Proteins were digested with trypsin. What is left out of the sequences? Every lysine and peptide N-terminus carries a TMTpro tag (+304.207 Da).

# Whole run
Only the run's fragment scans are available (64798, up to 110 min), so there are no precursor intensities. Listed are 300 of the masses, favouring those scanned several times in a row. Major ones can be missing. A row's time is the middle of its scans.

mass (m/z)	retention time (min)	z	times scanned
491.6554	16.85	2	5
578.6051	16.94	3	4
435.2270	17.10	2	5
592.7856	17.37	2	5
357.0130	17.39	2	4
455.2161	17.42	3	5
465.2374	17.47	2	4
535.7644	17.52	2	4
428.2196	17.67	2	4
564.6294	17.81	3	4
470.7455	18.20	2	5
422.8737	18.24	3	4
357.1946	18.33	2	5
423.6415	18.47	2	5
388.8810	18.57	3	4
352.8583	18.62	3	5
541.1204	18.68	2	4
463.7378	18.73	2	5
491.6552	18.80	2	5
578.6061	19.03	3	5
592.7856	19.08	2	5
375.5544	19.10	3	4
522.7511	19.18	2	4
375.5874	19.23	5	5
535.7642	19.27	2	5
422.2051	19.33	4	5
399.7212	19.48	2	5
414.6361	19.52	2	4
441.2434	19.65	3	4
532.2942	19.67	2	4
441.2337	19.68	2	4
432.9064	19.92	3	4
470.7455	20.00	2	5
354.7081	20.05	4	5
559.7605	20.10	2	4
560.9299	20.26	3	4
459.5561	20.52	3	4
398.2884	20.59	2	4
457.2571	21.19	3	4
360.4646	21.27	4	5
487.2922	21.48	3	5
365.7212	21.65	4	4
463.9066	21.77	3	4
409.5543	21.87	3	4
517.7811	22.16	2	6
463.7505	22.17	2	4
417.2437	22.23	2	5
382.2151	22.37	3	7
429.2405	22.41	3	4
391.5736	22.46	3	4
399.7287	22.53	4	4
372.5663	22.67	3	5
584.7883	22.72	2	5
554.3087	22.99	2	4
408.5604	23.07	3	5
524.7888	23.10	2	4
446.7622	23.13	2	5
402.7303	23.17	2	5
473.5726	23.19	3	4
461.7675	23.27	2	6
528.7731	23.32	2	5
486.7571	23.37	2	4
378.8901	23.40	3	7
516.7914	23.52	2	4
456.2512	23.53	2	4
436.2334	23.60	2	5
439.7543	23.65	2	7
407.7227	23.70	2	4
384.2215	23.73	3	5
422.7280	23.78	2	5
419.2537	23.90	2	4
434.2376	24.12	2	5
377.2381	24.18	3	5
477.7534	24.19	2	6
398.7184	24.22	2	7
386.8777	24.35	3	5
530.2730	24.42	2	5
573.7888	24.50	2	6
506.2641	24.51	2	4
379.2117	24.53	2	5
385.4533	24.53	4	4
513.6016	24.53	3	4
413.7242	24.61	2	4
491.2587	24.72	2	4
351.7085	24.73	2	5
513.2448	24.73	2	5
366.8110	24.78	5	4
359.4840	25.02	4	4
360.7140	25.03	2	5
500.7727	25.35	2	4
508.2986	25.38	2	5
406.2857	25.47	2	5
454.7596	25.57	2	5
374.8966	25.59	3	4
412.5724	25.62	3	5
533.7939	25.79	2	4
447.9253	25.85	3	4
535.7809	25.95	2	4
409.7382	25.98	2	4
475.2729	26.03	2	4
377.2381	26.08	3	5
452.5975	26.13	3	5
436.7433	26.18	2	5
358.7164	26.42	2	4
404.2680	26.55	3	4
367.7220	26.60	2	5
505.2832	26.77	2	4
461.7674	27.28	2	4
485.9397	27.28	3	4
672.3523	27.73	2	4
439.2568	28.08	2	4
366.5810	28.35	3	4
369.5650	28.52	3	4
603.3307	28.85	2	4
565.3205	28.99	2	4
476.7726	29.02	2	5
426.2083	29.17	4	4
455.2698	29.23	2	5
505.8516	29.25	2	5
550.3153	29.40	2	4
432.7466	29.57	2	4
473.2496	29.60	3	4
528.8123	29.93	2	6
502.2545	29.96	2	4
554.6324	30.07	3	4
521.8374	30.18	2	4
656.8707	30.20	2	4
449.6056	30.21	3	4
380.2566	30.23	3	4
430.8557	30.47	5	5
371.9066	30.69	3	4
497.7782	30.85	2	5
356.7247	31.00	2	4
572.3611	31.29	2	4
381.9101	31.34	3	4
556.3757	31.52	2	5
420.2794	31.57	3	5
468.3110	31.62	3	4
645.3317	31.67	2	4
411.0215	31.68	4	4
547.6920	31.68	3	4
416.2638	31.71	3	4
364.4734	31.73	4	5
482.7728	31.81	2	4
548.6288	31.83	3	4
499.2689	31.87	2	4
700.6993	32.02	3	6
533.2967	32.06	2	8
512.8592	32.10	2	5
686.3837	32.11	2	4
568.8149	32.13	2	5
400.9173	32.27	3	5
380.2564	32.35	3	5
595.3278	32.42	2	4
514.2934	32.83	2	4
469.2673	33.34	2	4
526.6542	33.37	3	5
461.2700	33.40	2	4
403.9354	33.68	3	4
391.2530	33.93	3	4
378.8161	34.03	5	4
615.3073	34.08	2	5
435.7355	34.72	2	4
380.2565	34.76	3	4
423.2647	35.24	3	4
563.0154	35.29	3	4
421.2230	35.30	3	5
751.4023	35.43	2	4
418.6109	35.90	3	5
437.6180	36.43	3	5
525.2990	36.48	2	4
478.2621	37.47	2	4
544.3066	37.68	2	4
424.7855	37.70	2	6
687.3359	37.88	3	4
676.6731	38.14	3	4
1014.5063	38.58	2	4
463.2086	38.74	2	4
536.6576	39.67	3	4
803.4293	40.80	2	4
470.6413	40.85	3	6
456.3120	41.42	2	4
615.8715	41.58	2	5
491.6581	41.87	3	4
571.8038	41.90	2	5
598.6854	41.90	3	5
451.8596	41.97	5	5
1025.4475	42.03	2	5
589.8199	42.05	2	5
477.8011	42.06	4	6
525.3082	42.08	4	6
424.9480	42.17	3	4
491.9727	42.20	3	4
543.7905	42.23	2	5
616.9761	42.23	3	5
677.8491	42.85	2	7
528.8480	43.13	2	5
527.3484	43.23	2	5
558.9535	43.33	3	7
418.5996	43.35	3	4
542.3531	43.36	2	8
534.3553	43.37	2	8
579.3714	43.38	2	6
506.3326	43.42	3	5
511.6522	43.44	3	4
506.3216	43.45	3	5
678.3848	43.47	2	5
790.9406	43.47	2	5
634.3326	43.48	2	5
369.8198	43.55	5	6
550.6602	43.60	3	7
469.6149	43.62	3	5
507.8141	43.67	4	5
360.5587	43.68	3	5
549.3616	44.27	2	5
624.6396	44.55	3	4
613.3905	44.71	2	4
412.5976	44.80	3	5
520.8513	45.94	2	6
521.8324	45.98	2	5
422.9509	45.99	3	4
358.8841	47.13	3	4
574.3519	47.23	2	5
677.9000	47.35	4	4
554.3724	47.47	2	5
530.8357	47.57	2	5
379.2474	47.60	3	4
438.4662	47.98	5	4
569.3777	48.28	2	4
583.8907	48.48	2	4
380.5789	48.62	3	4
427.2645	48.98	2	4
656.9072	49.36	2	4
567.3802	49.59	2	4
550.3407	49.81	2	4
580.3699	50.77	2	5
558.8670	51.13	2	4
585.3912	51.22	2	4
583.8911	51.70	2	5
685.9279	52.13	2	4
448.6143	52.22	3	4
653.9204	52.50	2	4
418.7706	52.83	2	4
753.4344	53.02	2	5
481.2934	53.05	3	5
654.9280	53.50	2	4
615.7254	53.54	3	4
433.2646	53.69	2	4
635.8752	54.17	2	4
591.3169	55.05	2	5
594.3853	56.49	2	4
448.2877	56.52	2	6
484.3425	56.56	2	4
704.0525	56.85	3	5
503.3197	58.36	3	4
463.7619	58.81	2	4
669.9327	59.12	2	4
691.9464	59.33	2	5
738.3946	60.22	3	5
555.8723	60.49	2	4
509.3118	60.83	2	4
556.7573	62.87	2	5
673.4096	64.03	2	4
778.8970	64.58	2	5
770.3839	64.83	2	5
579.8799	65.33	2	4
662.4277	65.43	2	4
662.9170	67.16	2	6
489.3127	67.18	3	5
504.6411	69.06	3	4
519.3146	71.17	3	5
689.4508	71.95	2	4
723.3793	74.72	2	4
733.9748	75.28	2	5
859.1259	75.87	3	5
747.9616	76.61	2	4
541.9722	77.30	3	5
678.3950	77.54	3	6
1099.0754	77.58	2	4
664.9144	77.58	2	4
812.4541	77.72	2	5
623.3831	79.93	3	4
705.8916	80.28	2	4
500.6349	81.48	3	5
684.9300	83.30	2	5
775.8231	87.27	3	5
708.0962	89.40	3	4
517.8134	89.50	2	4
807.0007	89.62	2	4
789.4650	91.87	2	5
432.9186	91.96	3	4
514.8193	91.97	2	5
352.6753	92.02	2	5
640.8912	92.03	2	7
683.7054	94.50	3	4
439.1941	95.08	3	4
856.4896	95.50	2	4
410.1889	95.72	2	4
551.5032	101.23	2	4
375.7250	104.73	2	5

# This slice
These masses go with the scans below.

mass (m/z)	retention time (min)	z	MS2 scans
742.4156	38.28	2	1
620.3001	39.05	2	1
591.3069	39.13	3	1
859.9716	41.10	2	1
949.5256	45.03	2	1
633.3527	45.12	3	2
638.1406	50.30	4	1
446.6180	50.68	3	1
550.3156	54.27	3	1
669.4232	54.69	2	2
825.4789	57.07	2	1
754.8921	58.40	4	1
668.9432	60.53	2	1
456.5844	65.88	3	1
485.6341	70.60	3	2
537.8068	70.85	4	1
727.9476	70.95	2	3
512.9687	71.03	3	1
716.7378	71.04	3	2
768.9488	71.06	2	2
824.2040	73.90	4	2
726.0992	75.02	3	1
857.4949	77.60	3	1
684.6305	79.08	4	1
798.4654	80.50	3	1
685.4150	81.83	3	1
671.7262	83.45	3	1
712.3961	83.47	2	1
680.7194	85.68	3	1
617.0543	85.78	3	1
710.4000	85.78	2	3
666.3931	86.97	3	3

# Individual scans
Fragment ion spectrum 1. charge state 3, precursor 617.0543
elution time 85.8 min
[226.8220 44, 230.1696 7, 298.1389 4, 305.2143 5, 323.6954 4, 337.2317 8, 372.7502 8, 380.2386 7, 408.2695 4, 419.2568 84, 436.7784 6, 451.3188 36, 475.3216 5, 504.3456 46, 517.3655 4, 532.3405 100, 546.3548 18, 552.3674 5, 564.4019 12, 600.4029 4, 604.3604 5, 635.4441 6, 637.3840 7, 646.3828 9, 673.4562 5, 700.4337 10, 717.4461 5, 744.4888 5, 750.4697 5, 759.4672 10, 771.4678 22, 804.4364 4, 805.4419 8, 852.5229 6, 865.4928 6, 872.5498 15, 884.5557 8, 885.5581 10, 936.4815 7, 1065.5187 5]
Matched peaks: 451.3188 -> y1, 673.4562 -> b4, 744.4888 -> b5, 872.5498 -> b7, 305.2143 -> whole tag
Plausible peptides: {"AILAAAGIAENVK": "fairly confident, 90%"}

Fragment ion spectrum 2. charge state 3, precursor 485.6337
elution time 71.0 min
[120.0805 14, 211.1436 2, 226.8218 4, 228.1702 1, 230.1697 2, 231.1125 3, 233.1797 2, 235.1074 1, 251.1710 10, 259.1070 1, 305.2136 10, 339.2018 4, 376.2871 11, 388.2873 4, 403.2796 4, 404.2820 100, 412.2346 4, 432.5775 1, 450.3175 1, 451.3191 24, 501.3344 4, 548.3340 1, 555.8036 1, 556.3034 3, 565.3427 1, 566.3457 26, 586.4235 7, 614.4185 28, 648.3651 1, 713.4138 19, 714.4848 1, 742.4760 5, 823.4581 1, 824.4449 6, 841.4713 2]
Matched peaks: 451.3191 -> y1, 566.3457 -> y2, 713.4138 -> y3, 841.4713 -> y4, 404.2820 -> b1, 501.3344 -> b2, 614.4185 -> b3, 742.4760 -> b4, 548.3340 -> y2-H2O, 823.4581 -> y4-H2O, 824.4449 -> y4-NH3, 412.2346 -> y4-H2O++, 376.2871 -> a1, 586.4235 -> a3, 714.4848 -> a4, 211.1436 -> PL internal, 339.2018 -> PLQ internal, 120.0805 -> Imm-F, 305.2136 -> whole tag
Plausible peptides: {"VPLQFDK": "confident, 99%"}

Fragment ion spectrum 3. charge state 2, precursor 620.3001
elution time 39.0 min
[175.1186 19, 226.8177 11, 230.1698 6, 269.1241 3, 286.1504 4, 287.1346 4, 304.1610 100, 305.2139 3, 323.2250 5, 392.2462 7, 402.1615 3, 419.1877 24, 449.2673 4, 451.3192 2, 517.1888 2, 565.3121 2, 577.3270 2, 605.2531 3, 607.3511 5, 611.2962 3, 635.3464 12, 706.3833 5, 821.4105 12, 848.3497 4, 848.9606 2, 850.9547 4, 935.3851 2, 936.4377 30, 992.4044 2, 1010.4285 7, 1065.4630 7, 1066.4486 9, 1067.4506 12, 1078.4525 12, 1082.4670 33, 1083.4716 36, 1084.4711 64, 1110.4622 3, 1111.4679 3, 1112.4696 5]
Matched peaks: 175.1186 -> y1, 304.1610 -> y2, 419.1877 -> y3, 605.2531 -> y5, 848.3497 -> y7, 392.2462 -> b1, 449.2673 -> b2, 635.3464 -> b3, 706.3833 -> b4, 821.4105 -> b5, 936.4377 -> b6, 286.1504 -> y2-H2O, 287.1346 -> y2-NH3, 402.1615 -> y3-NH3, 517.1888 -> y4-NH3, 607.3511 -> a3, 611.2962 -> parent-H2O++, 305.2139 -> whole tag
Plausible peptides: {"SGWADDER": "confident, 99%"}

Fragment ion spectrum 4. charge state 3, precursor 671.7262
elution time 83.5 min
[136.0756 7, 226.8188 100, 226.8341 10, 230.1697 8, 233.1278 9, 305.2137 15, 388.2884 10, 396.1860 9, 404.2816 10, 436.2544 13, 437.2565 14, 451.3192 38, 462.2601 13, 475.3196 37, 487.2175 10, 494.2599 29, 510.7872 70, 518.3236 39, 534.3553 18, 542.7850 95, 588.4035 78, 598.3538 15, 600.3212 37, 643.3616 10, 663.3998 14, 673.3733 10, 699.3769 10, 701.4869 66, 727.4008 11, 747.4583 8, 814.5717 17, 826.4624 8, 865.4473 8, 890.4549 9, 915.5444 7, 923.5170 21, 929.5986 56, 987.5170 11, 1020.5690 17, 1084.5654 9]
Matched peaks: 451.3192 -> y1, 598.3538 -> y2, 727.4008 -> y3, 890.4549 -> y4, 987.5170 -> y5, 494.2599 -> y5++, 1084.5654 -> y6, 542.7850 -> y6++, 826.4624 -> y11++, 475.3196 -> b2, 588.4035 -> b3, 701.4869 -> b4, 814.5717 -> b5, 929.5986 -> b6, 534.3553 -> y2-CH4SO, 663.3998 -> y3-CH4SO, 923.5170 -> y5-CH4SO, 462.2601 -> y5-CH4SO++, 1020.5690 -> y6-CH4SO, 510.7872 -> y6-CH4SO++, 487.2175 -> PPYE internal, 136.0756 -> Imm-Y, 305.2137 -> whole tag
Plausible peptides: {"GLILIDPPYEM(+15.99)K": "confident, 99%"}

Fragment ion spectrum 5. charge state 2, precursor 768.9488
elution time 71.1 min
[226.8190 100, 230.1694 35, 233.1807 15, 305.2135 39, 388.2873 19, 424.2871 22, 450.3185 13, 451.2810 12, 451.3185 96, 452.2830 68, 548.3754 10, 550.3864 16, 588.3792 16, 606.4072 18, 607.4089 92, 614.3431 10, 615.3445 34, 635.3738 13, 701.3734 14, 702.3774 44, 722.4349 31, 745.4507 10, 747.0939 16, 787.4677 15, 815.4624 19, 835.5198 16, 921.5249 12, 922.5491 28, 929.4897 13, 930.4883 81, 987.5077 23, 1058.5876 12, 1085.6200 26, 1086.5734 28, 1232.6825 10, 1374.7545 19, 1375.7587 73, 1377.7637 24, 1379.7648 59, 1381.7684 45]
Matched peaks: 451.3185 -> y1, 550.3864 -> y2, 607.4089 -> y3, 722.4349 -> y4, 835.5198 -> y5, 922.5491 -> y6, 1085.6200 -> y7, 452.2830 -> b1, 615.3445 -> b2, 702.3774 -> b3, 815.4624 -> b4, 930.4883 -> b5, 987.5077 -> b6, 1086.5734 -> b7, 424.2871 -> a1, 787.4677 -> a4, 1058.5876 -> a7, 305.2135 -> whole tag
Plausible peptides: {"FYSIDGVK": "confident, 99%"}

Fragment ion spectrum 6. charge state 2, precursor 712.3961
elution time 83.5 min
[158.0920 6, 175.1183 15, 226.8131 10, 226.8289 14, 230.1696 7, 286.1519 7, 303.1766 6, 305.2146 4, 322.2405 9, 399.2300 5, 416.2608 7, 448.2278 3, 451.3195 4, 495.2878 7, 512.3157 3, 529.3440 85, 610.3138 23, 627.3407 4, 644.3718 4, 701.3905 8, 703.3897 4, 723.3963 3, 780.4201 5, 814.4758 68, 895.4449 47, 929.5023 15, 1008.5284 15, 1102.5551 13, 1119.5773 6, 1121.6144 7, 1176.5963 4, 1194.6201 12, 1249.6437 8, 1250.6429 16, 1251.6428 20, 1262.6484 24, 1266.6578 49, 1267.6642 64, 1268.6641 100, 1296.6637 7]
Matched peaks: 175.1183 -> y1, 303.1766 -> y3, 416.2608 -> y4, 529.3440 -> y5, 644.3718 -> y6, 701.3905 -> y7, 814.4758 -> y8, 929.5023 -> y9, 495.2878 -> b1, 610.3138 -> b2, 723.3963 -> b3, 780.4201 -> b4, 895.4449 -> b5, 1008.5284 -> b6, 1121.6144 -> b7, 158.0920 -> y1-NH3, 286.1519 -> y3-NH3, 399.2300 -> y4-NH3, 512.3157 -> y5-NH3, 627.3407 -> y6-NH3, 703.3897 -> parent-H2O++, 305.2146 -> whole tag
Plausible peptides: {"W(+3.99)DLGDIIGAR": "fairly confident, 90%"}

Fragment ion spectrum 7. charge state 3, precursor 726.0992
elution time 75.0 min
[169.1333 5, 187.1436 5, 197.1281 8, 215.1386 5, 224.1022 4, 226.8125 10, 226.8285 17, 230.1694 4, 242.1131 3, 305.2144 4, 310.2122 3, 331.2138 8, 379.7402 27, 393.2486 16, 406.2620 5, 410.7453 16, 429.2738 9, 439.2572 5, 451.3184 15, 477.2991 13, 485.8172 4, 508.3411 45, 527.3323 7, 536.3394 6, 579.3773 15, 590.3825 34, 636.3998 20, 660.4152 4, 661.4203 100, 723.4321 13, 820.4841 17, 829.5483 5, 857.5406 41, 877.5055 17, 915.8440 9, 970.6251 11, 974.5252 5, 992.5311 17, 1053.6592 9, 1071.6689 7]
Matched peaks: 451.3184 -> y1, 508.3411 -> y2, 579.3773 -> y3, 636.3998 -> y4, 723.4321 -> y5, 820.4841 -> y6, 410.7453 -> y6++, 877.5055 -> y7, 439.2572 -> y7++, 992.5311 -> y8, 406.2620 -> b1, 477.2991 -> b2, 590.3825 -> b3, 661.4203 -> b4, 857.5406 -> b6, 970.6251 -> b7, 1071.6689 -> b8, 974.5252 -> y8-H2O, 1053.6592 -> b8-H2O, 829.5483 -> a6, 169.1333 -> PV-CO internal, 187.1436 -> IT-CO internal, 197.1281 -> PV internal, 215.1386 -> IT internal, 224.1022 -> GPS-H2O internal, 242.1131 -> GPS internal, 310.2122 -> PVI internal, 305.2144 -> whole tag
Plausible peptides: {"TAIAPVITIDGPSGAGK": "confident, 99%"}

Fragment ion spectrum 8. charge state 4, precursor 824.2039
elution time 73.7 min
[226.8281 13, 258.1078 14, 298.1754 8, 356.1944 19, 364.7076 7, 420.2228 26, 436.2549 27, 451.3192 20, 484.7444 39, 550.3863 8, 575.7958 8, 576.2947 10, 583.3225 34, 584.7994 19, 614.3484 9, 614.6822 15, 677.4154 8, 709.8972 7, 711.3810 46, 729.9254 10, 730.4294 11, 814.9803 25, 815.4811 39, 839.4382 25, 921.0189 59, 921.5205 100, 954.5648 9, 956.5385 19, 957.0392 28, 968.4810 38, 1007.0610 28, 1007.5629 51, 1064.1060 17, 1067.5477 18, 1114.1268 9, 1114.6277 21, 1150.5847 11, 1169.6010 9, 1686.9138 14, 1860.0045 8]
Matched peaks: 451.3192 -> y1, 550.3863 -> y2, 729.9254 -> y10++, 814.9803 -> y12++, 921.0189 -> y14++, 614.3484 -> y14+++, 956.5385 -> y15++, 1007.0610 -> y16++, 1114.1268 -> y18++, 436.2549 -> b1, 583.3225 -> b2, 711.3810 -> b3, 839.4382 -> b4, 968.4810 -> b5, 1067.5477 -> b6, 1150.5847 -> b7-H2O, 258.1078 -> QE internal, 614.6822 -> y14+++ iso1, 730.4294 -> y10++ iso1, 815.4811 -> y12++ iso1, 921.5205 -> y14++ iso1, 957.0392 -> y15++ iso1, 1007.5629 -> y16++ iso1, 1114.6277 -> y18++ iso1
Plausible peptides: {"MFQQEVTITAPN(+0.98)GLHTRPAAQFVK": "confident, 98%"}

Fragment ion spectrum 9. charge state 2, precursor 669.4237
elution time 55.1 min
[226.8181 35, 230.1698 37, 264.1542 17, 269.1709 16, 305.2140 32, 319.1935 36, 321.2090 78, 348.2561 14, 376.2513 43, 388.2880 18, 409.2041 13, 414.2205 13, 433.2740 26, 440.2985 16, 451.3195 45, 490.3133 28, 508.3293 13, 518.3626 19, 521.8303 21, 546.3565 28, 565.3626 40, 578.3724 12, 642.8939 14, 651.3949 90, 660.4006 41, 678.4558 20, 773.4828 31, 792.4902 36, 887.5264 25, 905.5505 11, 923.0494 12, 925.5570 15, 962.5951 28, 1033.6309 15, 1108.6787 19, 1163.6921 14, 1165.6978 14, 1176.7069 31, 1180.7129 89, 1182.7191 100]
Matched peaks: 451.3195 -> y1, 565.3626 -> y2, 792.4902 -> y4, 962.5951 -> y6, 376.2513 -> b1, 433.2740 -> b2, 546.3565 -> b3, 660.4006 -> b4, 773.4828 -> b5, 887.5264 -> b6, 348.2561 -> a1, 518.3626 -> a3, 305.2140 -> whole tag
Plausible peptides: {"AGINLNK": "fairly confident, 85%", "AGININK": "doubtful, 15%"}
The sequence fits with Ile and with Leu.

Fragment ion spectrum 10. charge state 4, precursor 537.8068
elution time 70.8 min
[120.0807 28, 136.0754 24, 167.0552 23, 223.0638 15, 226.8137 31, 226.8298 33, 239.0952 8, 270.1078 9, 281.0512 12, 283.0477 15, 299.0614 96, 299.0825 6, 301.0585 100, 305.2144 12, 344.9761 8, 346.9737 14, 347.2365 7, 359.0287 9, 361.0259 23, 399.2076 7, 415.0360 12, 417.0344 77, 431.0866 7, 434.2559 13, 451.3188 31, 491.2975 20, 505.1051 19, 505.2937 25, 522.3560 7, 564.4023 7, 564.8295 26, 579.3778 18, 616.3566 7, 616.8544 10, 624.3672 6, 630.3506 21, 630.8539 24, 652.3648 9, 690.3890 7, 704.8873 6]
Matched peaks: 451.3188 -> y1, 522.3560 -> y2, 579.3778 -> y3, 434.2559 -> b1, 491.2975 -> b3++, 564.8295 -> b4++, 630.3506 -> b5++, 120.0807 -> Imm-F, 136.0754 -> Imm-Y, 305.2144 -> whole tag, 630.8539 -> b5++ iso1
Plausible peptides: {"EKDFMFYGAK": "confident, 99%"}

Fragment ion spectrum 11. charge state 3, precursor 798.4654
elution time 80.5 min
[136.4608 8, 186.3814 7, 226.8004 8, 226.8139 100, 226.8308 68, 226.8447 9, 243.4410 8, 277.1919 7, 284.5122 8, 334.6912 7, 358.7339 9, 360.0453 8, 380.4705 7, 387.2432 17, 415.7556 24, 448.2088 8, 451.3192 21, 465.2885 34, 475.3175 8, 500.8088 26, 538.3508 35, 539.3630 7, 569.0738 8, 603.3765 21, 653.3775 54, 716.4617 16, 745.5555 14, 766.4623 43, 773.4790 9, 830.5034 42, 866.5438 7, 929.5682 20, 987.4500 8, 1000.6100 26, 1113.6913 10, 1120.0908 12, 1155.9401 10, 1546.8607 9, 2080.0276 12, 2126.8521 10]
Matched peaks: -
Plausible peptides: not identified

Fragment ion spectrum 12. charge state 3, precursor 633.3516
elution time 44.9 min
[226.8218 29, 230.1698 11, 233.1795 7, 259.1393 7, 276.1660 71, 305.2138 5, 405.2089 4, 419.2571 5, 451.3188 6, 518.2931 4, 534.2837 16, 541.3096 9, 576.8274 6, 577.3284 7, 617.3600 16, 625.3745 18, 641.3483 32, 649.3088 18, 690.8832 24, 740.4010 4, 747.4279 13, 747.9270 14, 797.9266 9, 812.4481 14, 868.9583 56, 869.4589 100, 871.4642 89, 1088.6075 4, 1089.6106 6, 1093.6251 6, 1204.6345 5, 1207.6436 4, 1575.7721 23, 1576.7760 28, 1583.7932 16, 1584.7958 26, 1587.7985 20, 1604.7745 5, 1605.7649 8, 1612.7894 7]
Matched peaks: 276.1660 -> y2, 405.2089 -> y3, 518.2931 -> y4, 617.3600 -> y5, 625.3745 -> y8++, 740.4010 -> y10++, 419.2571 -> b1, 534.2837 -> b2, 649.3088 -> b3, 541.3096 -> b4++, 576.8274 -> b5++, 641.3483 -> b6++, 690.8832 -> b7++, 747.4279 -> b8++, 259.1393 -> y2-NH3, 305.2138 -> whole tag, 577.3284 -> b5++ iso1, 747.9270 -> b8++ iso1
Plausible peptides: {"NDDKAEVIETR": "confident, 99%"}

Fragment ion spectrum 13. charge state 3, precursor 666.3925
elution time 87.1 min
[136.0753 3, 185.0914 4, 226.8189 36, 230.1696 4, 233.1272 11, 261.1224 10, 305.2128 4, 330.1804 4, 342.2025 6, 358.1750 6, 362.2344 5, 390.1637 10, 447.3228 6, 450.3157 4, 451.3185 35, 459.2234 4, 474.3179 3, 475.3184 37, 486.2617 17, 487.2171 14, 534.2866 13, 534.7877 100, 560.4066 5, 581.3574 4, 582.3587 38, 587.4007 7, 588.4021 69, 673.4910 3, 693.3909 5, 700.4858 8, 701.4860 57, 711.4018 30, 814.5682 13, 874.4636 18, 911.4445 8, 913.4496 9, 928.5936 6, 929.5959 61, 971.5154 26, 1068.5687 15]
Against scan 4, this peptide measures about 16.00 Da lighter. The peaks in common include that scan's b2, b3, b4, b5, b6 and y1. Moved by the same mass, divided by the ion's charge: that scan's y2 to 582.3587, y3 to 711.4018, y4 to 874.4636, y5 to 971.5154, y5++ to 486.2617.
Matched peaks: 451.3185 -> y1, 582.3587 -> y2, 711.4018 -> y3, 874.4636 -> y4, 971.5154 -> y5, 486.2617 -> y5++, 1068.5687 -> y6, 534.7877 -> y6++, 362.2344 -> b1, 475.3184 -> b2, 588.4021 -> b3, 701.4860 -> b4, 814.5682 -> b5, 929.5959 -> b6, 693.3909 -> y3-H2O, 447.3228 -> a2, 560.4066 -> a3, 673.4910 -> a4, 233.1272 -> PY-CO internal, 261.1224 -> PY internal, 342.2025 -> LID internal, 358.1750 -> PPY internal, 390.1637 -> PYE internal, 487.2171 -> PPYE internal, 136.0753 -> Imm-Y, 305.2128 -> whole tag
Plausible peptides: {"GLILIDPPYEMK": "confident, 99%"}

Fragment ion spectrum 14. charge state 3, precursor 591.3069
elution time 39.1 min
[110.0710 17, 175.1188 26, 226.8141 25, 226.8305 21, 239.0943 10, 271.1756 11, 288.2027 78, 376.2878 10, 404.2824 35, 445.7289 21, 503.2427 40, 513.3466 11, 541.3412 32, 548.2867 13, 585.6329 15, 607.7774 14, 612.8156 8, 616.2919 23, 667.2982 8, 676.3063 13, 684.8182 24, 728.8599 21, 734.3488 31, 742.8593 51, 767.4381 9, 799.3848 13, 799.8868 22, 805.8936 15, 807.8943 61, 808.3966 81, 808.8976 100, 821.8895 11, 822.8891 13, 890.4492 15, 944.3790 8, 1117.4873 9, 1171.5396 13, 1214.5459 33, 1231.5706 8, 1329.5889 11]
Matched peaks: 175.1188 -> y1, 288.2027 -> y2, 548.2867 -> y4, 734.3488 -> y6, 890.4492 -> y7, 445.7289 -> y7++, 503.2427 -> y8++, 1231.5706 -> y10, 616.2919 -> y10++, 684.8182 -> y11++, 404.2824 -> b1, 541.3412 -> b2, 271.1756 -> b2++, 767.4381 -> b4, 612.8156 -> b8++, 742.8593 -> b10++, 1117.4873 -> y9-NH3, 1214.5459 -> y10-NH3, 607.7774 -> y10-NH3++, 676.3063 -> y11-NH3++, 376.2878 -> a1, 513.3466 -> a2, 585.6329 -> parent-NH3+++, 110.0710 -> Imm-H
Plausible peptides: {"VHPEDRGEMELR": "confident, 99%"}

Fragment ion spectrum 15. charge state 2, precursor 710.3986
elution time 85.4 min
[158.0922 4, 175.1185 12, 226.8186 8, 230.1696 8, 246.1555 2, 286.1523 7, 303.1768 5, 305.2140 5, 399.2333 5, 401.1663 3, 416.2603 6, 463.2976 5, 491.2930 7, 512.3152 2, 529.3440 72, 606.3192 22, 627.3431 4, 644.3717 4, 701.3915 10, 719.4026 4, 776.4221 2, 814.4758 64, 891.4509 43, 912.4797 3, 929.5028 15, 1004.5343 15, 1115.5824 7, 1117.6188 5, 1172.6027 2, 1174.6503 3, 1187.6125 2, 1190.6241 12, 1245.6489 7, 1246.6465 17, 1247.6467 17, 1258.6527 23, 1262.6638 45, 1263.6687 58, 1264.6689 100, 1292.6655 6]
Against scan 6, the neutral mass is about 4.00 Da lighter. Recurring here: that scan's y1, y3, y4, y5, y6, y7, y8 and y9. Moved by the same mass: scan 6's b1 to 491.2930, b2 to 606.3192, b3 to 719.4026, b4 to 776.4221, b5 to 891.4509.
Matched peaks: 175.1185 -> y1, 246.1555 -> y2, 303.1768 -> y3, 416.2603 -> y4, 529.3440 -> y5, 644.3717 -> y6, 701.3915 -> y7, 814.4758 -> y8, 929.5028 -> y9, 491.2930 -> b1, 606.3192 -> b2, 719.4026 -> b3, 776.4221 -> b4, 891.4509 -> b5, 1004.5343 -> b6, 1117.6188 -> b7, 1174.6503 -> b8, 158.0922 -> y1-NH3, 286.1523 -> y3-NH3, 399.2333 -> y4-NH3, 512.3152 -> y5-NH3, 627.3431 -> y6-NH3, 912.4797 -> y9-NH3, 463.2976 -> a1, 401.1663 -> DLGD internal, 305.2140 -> whole tag
Plausible peptides: {"WDLGDIIGAR": "confident, 99%"}

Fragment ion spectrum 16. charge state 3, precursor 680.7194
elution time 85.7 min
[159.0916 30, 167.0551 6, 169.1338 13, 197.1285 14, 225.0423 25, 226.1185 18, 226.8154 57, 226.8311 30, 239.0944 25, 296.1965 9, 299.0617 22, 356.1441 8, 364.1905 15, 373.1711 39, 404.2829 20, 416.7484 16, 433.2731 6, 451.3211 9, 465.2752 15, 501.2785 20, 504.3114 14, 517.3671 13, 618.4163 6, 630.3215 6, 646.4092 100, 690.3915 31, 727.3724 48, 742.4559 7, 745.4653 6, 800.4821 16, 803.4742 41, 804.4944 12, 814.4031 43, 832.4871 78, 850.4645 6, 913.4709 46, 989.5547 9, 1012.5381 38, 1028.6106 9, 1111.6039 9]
Matched peaks: 501.2785 -> y5, 630.3215 -> y6, 727.3724 -> y7, 364.1905 -> y7++, 814.4031 -> y8, 913.4709 -> y9, 1012.5381 -> y10, 1111.6039 -> y11, 404.2829 -> b1, 517.3671 -> b2, 646.4092 -> b3, 832.4871 -> b4, 1028.6106 -> b6, 618.4163 -> a3, 804.4944 -> a4, 169.1338 -> PV-CO internal, 197.1285 -> PV internal, 296.1965 -> PVV internal, 159.0916 -> Imm-W
Plausible peptides: {"VLEWPVVVSPEGTAPR": "confident, 99%"}
Probably co-isolated: GAAWLWPQE (2+, m/z 681.36): 373.1711 -> y3, 433.2731 -> b2, 504.3114 -> b3, 690.3915 -> b4, 803.4742 -> b5, 989.5547 -> b6

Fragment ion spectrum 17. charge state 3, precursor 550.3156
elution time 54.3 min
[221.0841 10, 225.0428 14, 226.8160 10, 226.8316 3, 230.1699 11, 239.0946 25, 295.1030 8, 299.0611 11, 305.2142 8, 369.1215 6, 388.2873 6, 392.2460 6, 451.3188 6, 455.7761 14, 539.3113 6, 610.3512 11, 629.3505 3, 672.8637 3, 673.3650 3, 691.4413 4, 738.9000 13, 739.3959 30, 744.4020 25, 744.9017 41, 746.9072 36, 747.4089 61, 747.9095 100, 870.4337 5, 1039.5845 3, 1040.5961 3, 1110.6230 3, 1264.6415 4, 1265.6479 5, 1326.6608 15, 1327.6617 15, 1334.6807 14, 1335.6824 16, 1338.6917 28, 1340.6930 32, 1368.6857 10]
Matched peaks: 455.7761 -> y5++, 1039.5845 -> y6, 1110.6230 -> y7, 629.3505 -> y8++, 392.2460 -> b1, 539.3113 -> b2, 610.3512 -> b3, 739.3959 -> b4, 870.4337 -> b5, 691.4413 -> y3-NH3, 305.2142 -> whole tag, 1040.5961 -> y6 iso1
Plausible peptides: {"SFAEMATKR": "fairly confident, 90%"}

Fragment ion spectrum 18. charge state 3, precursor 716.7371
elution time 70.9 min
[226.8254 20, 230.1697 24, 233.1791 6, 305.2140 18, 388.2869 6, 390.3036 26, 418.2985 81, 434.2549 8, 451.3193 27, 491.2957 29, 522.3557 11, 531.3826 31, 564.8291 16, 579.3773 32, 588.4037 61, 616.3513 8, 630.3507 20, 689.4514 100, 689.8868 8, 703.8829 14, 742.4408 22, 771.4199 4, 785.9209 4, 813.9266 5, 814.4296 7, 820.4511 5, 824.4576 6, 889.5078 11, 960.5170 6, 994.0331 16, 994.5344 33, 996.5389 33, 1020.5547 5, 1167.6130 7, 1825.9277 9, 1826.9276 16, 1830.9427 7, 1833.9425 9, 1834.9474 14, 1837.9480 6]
The same neutral mass as scan 10, in a different charge state and at about the same time. Recurring here: that scan's b1, b3++, b4++, b5++, y1, y2 and y3.
Matched peaks: 451.3193 -> y1, 522.3557 -> y2, 579.3773 -> y3, 742.4408 -> y4, 889.5078 -> y5, 1020.5547 -> y6, 1167.6130 -> y7, 434.2549 -> b1, 491.2957 -> b3++, 564.8291 -> b4++, 630.3507 -> b5++, 703.8829 -> b6++, 813.9266 -> b8++, 305.2140 -> whole tag, 814.4296 -> b8++ iso1
Plausible peptides: {"EKDFMFYGAK": "confident, 99%"}

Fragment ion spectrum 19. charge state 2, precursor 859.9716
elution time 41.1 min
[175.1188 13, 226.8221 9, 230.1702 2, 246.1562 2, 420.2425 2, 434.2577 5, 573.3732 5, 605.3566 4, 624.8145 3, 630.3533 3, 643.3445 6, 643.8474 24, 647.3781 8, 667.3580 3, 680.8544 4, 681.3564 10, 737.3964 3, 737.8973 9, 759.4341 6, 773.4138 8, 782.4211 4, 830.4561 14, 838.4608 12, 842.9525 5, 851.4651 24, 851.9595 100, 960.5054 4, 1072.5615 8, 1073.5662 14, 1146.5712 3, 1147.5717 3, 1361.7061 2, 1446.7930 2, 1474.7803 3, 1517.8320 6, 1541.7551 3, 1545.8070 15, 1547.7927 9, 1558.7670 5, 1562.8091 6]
Matched peaks: 175.1188 -> y1, 246.1562 -> y2, 573.3732 -> y5, 759.4341 -> y7, 1072.5615 -> y10, 643.3445 -> y12++, 434.2577 -> b1, 647.3781 -> b3, 960.5054 -> b6, 1146.5712 -> b8, 680.8544 -> b10++, 737.3964 -> b11++, 630.3533 -> b3-NH3, 851.4651 -> parent-NH3++, 1147.5717 -> b8 iso1
Plausible peptides: {"EGRPSEGETLIAR": "confident, 99%"}

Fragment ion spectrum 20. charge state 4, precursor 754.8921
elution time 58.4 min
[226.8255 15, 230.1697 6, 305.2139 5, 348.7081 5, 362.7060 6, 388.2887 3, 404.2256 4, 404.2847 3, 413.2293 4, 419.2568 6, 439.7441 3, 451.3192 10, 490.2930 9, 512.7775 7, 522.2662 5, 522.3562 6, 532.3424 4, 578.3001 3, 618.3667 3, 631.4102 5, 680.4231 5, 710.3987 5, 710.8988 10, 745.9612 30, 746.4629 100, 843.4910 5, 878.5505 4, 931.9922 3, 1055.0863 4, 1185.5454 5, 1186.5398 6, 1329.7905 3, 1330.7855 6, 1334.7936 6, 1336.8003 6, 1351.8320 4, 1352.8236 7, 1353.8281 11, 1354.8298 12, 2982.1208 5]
Matched peaks: 522.2662 -> y4, 1185.5454 -> y9, 419.2568 -> b1, 490.2930 -> b2, 362.7060 -> b4++, 413.2293 -> b5++, 512.7775 -> b7++, 578.3001 -> b8++, 404.2256 -> b5-H2O++, 439.7441 -> b6-H2O++, 305.2139 -> whole tag, 1186.5398 -> y9 iso1
Plausible peptides: {"NAPHTAQMLMKPEWNHPYSR": "fairly confident, 90%"}

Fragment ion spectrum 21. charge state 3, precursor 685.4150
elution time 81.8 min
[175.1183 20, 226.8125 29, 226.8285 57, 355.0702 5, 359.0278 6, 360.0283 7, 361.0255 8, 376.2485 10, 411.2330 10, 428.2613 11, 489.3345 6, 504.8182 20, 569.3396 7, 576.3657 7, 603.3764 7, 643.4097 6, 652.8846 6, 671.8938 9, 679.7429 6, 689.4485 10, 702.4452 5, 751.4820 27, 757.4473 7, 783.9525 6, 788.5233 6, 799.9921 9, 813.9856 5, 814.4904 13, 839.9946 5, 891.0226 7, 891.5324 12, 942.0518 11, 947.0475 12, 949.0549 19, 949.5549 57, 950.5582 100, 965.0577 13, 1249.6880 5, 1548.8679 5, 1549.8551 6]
Matched peaks: 175.1183 -> y1, 428.2613 -> y4, 751.4820 -> y7, 504.8182 -> y9++, 569.3396 -> y10++, 839.9946 -> y15++, 376.2485 -> b1, 489.3345 -> b2, 576.3657 -> b3, 689.4485 -> b4, 788.5233 -> b5, 757.4473 -> b11++, 813.9856 -> b12++, 891.0226 -> b14++, 411.2330 -> y4-NH3, 1249.6880 -> y11-NH3, 1548.8679 -> y14-NH3, 679.7429 -> parent-NH3+++
Plausible peptides: {"AISLVEETRPLLPGVR": "confident, 99%"}

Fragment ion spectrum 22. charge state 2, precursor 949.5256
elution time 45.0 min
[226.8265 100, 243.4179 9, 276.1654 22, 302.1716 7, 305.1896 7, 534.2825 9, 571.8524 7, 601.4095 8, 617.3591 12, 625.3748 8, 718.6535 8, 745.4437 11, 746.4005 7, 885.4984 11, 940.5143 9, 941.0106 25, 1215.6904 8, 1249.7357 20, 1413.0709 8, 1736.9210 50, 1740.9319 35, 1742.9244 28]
The same neutral mass as scan 12, at another charge and at about the same time. Recurring here: scan 12's b2, y2, y5 and y8++.
Matched peaks: 276.1654 -> y2, 617.3591 -> y5, 746.4005 -> y6, 1249.7357 -> y8, 625.3748 -> y8++, 534.2825 -> b2, 940.5143 -> parent-H2O++, 941.0106 -> parent-NH3++
Plausible peptides: {"NDDKAEVIETR": "confident, 99%"}

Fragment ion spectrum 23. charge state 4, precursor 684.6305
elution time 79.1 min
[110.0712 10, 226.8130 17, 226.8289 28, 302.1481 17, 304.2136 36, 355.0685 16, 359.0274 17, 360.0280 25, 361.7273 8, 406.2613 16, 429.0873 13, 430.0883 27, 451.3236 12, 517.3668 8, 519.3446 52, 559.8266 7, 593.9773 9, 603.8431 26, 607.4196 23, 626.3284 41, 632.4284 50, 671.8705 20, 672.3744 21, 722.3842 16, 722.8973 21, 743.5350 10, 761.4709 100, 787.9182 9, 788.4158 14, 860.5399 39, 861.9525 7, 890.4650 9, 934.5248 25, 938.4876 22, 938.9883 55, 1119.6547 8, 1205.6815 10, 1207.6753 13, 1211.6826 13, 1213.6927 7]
Matched peaks: 607.4196 -> y2, 304.2136 -> y2++, 361.7273 -> y3++, 934.5248 -> y5, 559.8266 -> y7++, 1205.6815 -> y8, 671.8705 -> y9++, 787.9182 -> y11++, 938.4876 -> y14++, 406.2613 -> b1, 519.3446 -> b2, 632.4284 -> b3, 761.4709 -> b4, 860.5399 -> b5, 302.1481 -> PGF internal, 110.0712 -> Imm-H, 672.3744 -> y9++ iso1, 788.4158 -> y11++ iso1
Plausible peptides: {"TLIEVPGFMTHSAIPDDKR": "confident, 99%"}

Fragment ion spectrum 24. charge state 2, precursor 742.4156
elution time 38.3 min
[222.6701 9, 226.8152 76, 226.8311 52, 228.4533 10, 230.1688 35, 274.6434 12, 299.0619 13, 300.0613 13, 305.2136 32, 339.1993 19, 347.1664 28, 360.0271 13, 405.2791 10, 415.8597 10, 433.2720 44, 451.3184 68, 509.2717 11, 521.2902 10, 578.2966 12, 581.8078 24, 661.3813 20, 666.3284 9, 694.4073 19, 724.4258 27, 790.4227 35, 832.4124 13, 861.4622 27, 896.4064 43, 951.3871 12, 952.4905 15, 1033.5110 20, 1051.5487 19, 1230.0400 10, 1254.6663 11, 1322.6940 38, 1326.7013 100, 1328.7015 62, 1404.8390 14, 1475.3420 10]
Matched peaks: 451.3184 -> y1, 694.4073 -> y4, 952.4905 -> y6, 1051.5487 -> y7, 433.2720 -> b1, 661.3813 -> b3, 790.4227 -> b4, 861.4622 -> b5, 1033.5110 -> b7, 405.2791 -> a1, 305.2136 -> whole tag
Plausible peptides: {"QVEEAGDK": "confident, 99%"}

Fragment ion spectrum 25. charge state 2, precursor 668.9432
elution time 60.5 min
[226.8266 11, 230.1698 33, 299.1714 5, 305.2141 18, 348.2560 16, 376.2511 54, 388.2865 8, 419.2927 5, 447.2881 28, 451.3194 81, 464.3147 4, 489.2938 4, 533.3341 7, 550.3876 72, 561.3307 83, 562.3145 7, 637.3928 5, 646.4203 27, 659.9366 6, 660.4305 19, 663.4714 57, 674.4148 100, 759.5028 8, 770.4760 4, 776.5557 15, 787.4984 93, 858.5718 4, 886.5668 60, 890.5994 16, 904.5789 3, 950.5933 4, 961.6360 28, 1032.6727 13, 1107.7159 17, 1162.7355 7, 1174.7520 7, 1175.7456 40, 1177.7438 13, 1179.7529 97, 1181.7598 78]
Matched peaks: 451.3194 -> y1, 550.3876 -> y2, 663.4714 -> y3, 776.5557 -> y4, 890.5994 -> y5, 961.6360 -> y6, 376.2511 -> b1, 447.2881 -> b2, 561.3307 -> b3, 674.4148 -> b4, 787.4984 -> b5, 886.5668 -> b6, 770.4760 -> b5-NH3, 348.2560 -> a1, 419.2927 -> a2, 533.3341 -> a3, 646.4203 -> a4, 759.5028 -> a5, 858.5718 -> a6, 659.9366 -> parent-H2O++, 660.4305 -> parent-NH3++, 299.1714 -> ANI internal, 305.2141 -> whole tag
Plausible peptides: {"AANIIVK": "confident, 99%"}

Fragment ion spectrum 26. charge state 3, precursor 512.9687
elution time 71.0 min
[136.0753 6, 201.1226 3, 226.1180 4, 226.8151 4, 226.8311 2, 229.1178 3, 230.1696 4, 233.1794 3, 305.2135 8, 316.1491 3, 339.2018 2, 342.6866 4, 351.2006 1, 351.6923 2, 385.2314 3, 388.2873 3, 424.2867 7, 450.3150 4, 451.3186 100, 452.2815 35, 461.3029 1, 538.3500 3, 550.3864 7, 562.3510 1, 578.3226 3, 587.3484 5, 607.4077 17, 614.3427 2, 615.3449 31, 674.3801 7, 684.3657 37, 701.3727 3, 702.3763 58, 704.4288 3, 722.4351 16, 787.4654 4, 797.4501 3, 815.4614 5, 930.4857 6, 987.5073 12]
Same neutral mass as scan 5, in a different charge state and at about the same time. The peaks in common include that scan's b3, b4, b5, b6, y1, y2, y3 and y4.
Matched peaks: 451.3186 -> y1, 550.3864 -> y2, 607.4077 -> y3, 722.4351 -> y4, 452.2815 -> b1, 615.3449 -> b2, 702.3763 -> b3, 815.4614 -> b4, 930.4857 -> b5, 987.5073 -> b6, 704.4288 -> y4-H2O, 684.3657 -> b3-H2O, 797.4501 -> b4-H2O, 424.2867 -> a1, 587.3484 -> a2, 674.3801 -> a3, 787.4654 -> a4, 201.1226 -> SI internal, 229.1178 -> ID internal, 316.1491 -> SID internal, 136.0753 -> Imm-Y, 305.2135 -> whole tag
Plausible peptides: {"FYSIDGVK": "confident, 99%"}

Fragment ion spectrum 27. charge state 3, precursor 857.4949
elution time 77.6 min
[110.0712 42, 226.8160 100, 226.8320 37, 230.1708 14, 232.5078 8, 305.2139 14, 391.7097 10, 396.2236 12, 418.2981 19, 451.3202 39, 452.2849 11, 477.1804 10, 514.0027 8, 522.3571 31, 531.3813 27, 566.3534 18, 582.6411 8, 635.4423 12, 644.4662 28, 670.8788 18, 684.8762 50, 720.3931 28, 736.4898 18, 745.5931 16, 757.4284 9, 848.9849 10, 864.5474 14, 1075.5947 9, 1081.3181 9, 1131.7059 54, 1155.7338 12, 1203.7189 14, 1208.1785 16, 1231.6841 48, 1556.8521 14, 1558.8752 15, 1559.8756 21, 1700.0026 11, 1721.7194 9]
Matched peaks: 451.3202 -> y1, 522.3571 -> y2, 635.4423 -> y3, 736.4898 -> y4, 864.5474 -> y5, 1131.7059 -> y8, 566.3534 -> y8++, 418.2981 -> b1, 531.3813 -> b2, 644.4662 -> b3, 1075.5947 -> b7, 1231.6841 -> b9, 684.8762 -> b10++, 720.3931 -> b11++, 396.2236 -> PGIQ internal, 110.0712 -> Imm-H, 305.2139 -> whole tag
Plausible peptides: {"ILLSNDDGVHAPGIQTLAK": "confident, 99%"}

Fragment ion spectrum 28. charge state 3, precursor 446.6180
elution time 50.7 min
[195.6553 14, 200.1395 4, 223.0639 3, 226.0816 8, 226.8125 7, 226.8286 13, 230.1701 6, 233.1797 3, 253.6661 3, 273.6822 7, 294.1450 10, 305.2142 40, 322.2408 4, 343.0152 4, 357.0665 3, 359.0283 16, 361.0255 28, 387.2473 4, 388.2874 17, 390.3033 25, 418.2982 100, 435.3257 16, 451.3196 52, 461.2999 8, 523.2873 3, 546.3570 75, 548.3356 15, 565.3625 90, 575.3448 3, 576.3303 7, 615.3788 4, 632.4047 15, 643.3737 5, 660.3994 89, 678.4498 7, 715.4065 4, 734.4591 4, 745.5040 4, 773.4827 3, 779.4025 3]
The same neutral mass as scan 9, at another charge, but 4 min earlier. The peaks in common include scan 9's b3, b4, b5, y1 and y2.
Matched peaks: 451.3196 -> y1, 565.3625 -> y2, 678.4498 -> y3, 546.3570 -> b3, 660.3994 -> b4, 773.4827 -> b5, 548.3356 -> y2-NH3, 643.3737 -> b4-NH3, 632.4047 -> a4, 305.2142 -> whole tag
Plausible peptides: {"AGINLNK": "leaning, 80%", "AGININK": "doubtful, 10%"}
The sequence fits with Ile and with Leu.

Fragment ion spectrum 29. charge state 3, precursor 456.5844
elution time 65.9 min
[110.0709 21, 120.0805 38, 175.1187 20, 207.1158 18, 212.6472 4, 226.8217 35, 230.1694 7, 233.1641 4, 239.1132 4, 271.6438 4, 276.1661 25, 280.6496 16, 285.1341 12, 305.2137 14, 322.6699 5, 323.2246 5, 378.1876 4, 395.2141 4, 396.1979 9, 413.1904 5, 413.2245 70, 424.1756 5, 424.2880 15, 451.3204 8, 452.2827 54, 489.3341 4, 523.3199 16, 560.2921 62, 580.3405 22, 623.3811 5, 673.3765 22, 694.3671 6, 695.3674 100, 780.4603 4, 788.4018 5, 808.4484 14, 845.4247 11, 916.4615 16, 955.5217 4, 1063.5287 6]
Matched peaks: 175.1187 -> y1, 276.1661 -> y2, 413.2245 -> y3, 207.1158 -> y3++, 560.2921 -> y4, 280.6496 -> y4++, 673.3765 -> y5, 788.4018 -> y6, 845.4247 -> y7, 916.4615 -> y8, 452.2827 -> b1, 523.3199 -> b2, 580.3405 -> b3, 695.3674 -> b4, 808.4484 -> b5, 955.5217 -> b6, 395.2141 -> y3-H2O, 396.1979 -> y3-NH3, 271.6438 -> y4-H2O++, 424.2880 -> a1, 780.4603 -> a5, 239.1132 -> HT internal, 285.1341 -> FH internal, 110.0709 -> Imm-H, 120.0805 -> Imm-F, 305.2137 -> whole tag
Plausible peptides: {"FAGDLFHTR": "confident, 99%"}

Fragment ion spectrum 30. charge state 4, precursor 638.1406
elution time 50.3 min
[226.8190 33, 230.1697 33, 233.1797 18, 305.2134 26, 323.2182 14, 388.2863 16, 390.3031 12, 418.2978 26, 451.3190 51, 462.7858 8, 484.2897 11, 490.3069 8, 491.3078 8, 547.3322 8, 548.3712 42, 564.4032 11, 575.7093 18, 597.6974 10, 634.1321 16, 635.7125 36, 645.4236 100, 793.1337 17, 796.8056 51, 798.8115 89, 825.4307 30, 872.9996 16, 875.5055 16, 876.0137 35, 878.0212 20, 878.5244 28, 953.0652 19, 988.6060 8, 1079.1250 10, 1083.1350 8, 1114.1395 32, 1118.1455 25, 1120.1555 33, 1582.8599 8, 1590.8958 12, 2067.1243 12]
Matched peaks: 451.3190 -> y1, 548.3712 -> y2, 645.4236 -> y3, 323.2182 -> y3++, 575.7093 -> y7+++, 418.2978 -> b1, 825.4307 -> b4, 597.6974 -> b7+++, 953.0652 -> b8++, 635.7125 -> b8+++, 390.3031 -> a1, 305.2134 -> whole tag
Plausible peptides: {"IYEDTKKNPPK": "fairly confident, 90%"}

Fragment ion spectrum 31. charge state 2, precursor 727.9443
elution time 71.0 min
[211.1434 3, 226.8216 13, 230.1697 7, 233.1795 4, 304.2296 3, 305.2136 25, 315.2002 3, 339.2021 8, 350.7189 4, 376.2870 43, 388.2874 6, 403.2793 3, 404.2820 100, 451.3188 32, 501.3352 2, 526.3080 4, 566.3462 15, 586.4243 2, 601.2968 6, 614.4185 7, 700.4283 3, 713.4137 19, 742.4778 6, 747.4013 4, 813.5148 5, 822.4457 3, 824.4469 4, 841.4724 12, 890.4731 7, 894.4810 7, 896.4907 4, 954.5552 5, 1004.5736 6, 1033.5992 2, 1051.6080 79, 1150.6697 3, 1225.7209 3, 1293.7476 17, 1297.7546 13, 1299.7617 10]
The same neutral mass as scan 2, at another charge and at about the same time. Shared peaks include scan 2's b1, b2, b3, b4, y1, y2, y3 and y4.
Matched peaks: 451.3188 -> y1, 566.3462 -> y2, 713.4137 -> y3, 841.4724 -> y4, 954.5552 -> y5, 1051.6080 -> y6, 526.3080 -> y6++, 404.2820 -> b1, 501.3352 -> b2, 614.4185 -> b3, 742.4778 -> b4, 1004.5736 -> b6, 824.4469 -> y4-NH3, 1033.5992 -> y6-H2O, 376.2870 -> a1, 586.4243 -> a3, 211.1434 -> PL internal, 339.2021 -> PLQ internal, 601.2968 -> PLQFD internal, 305.2136 -> whole tag
Plausible peptides: {"VPLQFDK": "confident, 99%"}

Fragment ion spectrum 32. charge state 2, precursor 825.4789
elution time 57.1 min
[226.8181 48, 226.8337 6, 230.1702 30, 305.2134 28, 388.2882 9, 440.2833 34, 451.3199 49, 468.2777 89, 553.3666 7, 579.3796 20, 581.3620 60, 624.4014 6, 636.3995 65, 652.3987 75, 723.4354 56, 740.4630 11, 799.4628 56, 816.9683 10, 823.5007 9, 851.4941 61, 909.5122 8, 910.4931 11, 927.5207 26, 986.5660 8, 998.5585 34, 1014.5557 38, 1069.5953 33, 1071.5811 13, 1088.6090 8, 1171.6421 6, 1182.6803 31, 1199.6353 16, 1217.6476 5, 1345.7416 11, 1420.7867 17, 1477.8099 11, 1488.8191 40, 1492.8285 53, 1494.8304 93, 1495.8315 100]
Matched peaks: 451.3199 -> y1, 579.3796 -> y2, 636.3995 -> y3, 799.4628 -> y4, 927.5207 -> y5, 998.5585 -> y6, 1069.5953 -> y7, 1182.6803 -> y8, 468.2777 -> b1, 581.3620 -> b2, 652.3987 -> b3, 723.4354 -> b4, 851.4941 -> b5, 1014.5557 -> b6, 1071.5811 -> b7, 1199.6353 -> b8, 910.4931 -> y5-NH3, 440.2833 -> a1, 553.3666 -> a2, 624.4014 -> a3, 823.5007 -> a5, 986.5660 -> a6, 1171.6421 -> a8, 816.9683 -> parent-NH3++, 305.2134 -> whole tag
Plausible peptides: {"YLAAQYGQK": "confident, 99%"}

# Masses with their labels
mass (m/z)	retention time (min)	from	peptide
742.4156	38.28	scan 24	QVEEAGDK
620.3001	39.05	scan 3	SGWADDER
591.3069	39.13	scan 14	VHPEDRGEMELR
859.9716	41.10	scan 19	EGRPSEGETLIAR
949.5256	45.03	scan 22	NDDKAEVIETR
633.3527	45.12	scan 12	NDDKAEVIETR
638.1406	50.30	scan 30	IYEDTKKNPPK
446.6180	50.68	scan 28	AGINLNK (I or L uncertain)
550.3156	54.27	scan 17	SFAEMATKR
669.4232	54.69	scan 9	AGINLNK
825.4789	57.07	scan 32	YLAAQYGQK
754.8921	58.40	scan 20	NAPHTAQMLMKPEWNHPYSR
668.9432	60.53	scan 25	AANIIVK
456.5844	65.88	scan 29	FAGDLFHTR
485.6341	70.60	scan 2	VPLQFDK
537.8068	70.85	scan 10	EKDFMFYGAK
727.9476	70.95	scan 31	VPLQFDK
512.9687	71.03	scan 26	FYSIDGVK
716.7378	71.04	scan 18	EKDFMFYGAK
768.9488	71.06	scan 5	FYSIDGVK
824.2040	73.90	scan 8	MFQQEVTITAPN(+0.98)GLHTRPAAQFVK
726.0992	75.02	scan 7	TAIAPVITIDGPSGAGK
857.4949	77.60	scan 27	ILLSNDDGVHAPGIQTLAK
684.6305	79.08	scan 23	TLIEVPGFMTHSAIPDDKR
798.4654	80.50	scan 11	not assigned
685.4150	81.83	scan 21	AISLVEETRPLLPGVR
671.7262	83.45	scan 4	GLILIDPPYEM(+15.99)K
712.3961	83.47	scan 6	W(+3.99)DLGDIIGAR
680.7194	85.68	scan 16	VLEWPVVVSPEGTAPR
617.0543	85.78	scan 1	AILAAAGIAENVK
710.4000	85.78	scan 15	WDLGDIIGAR
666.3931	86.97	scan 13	GLILIDPPYEMK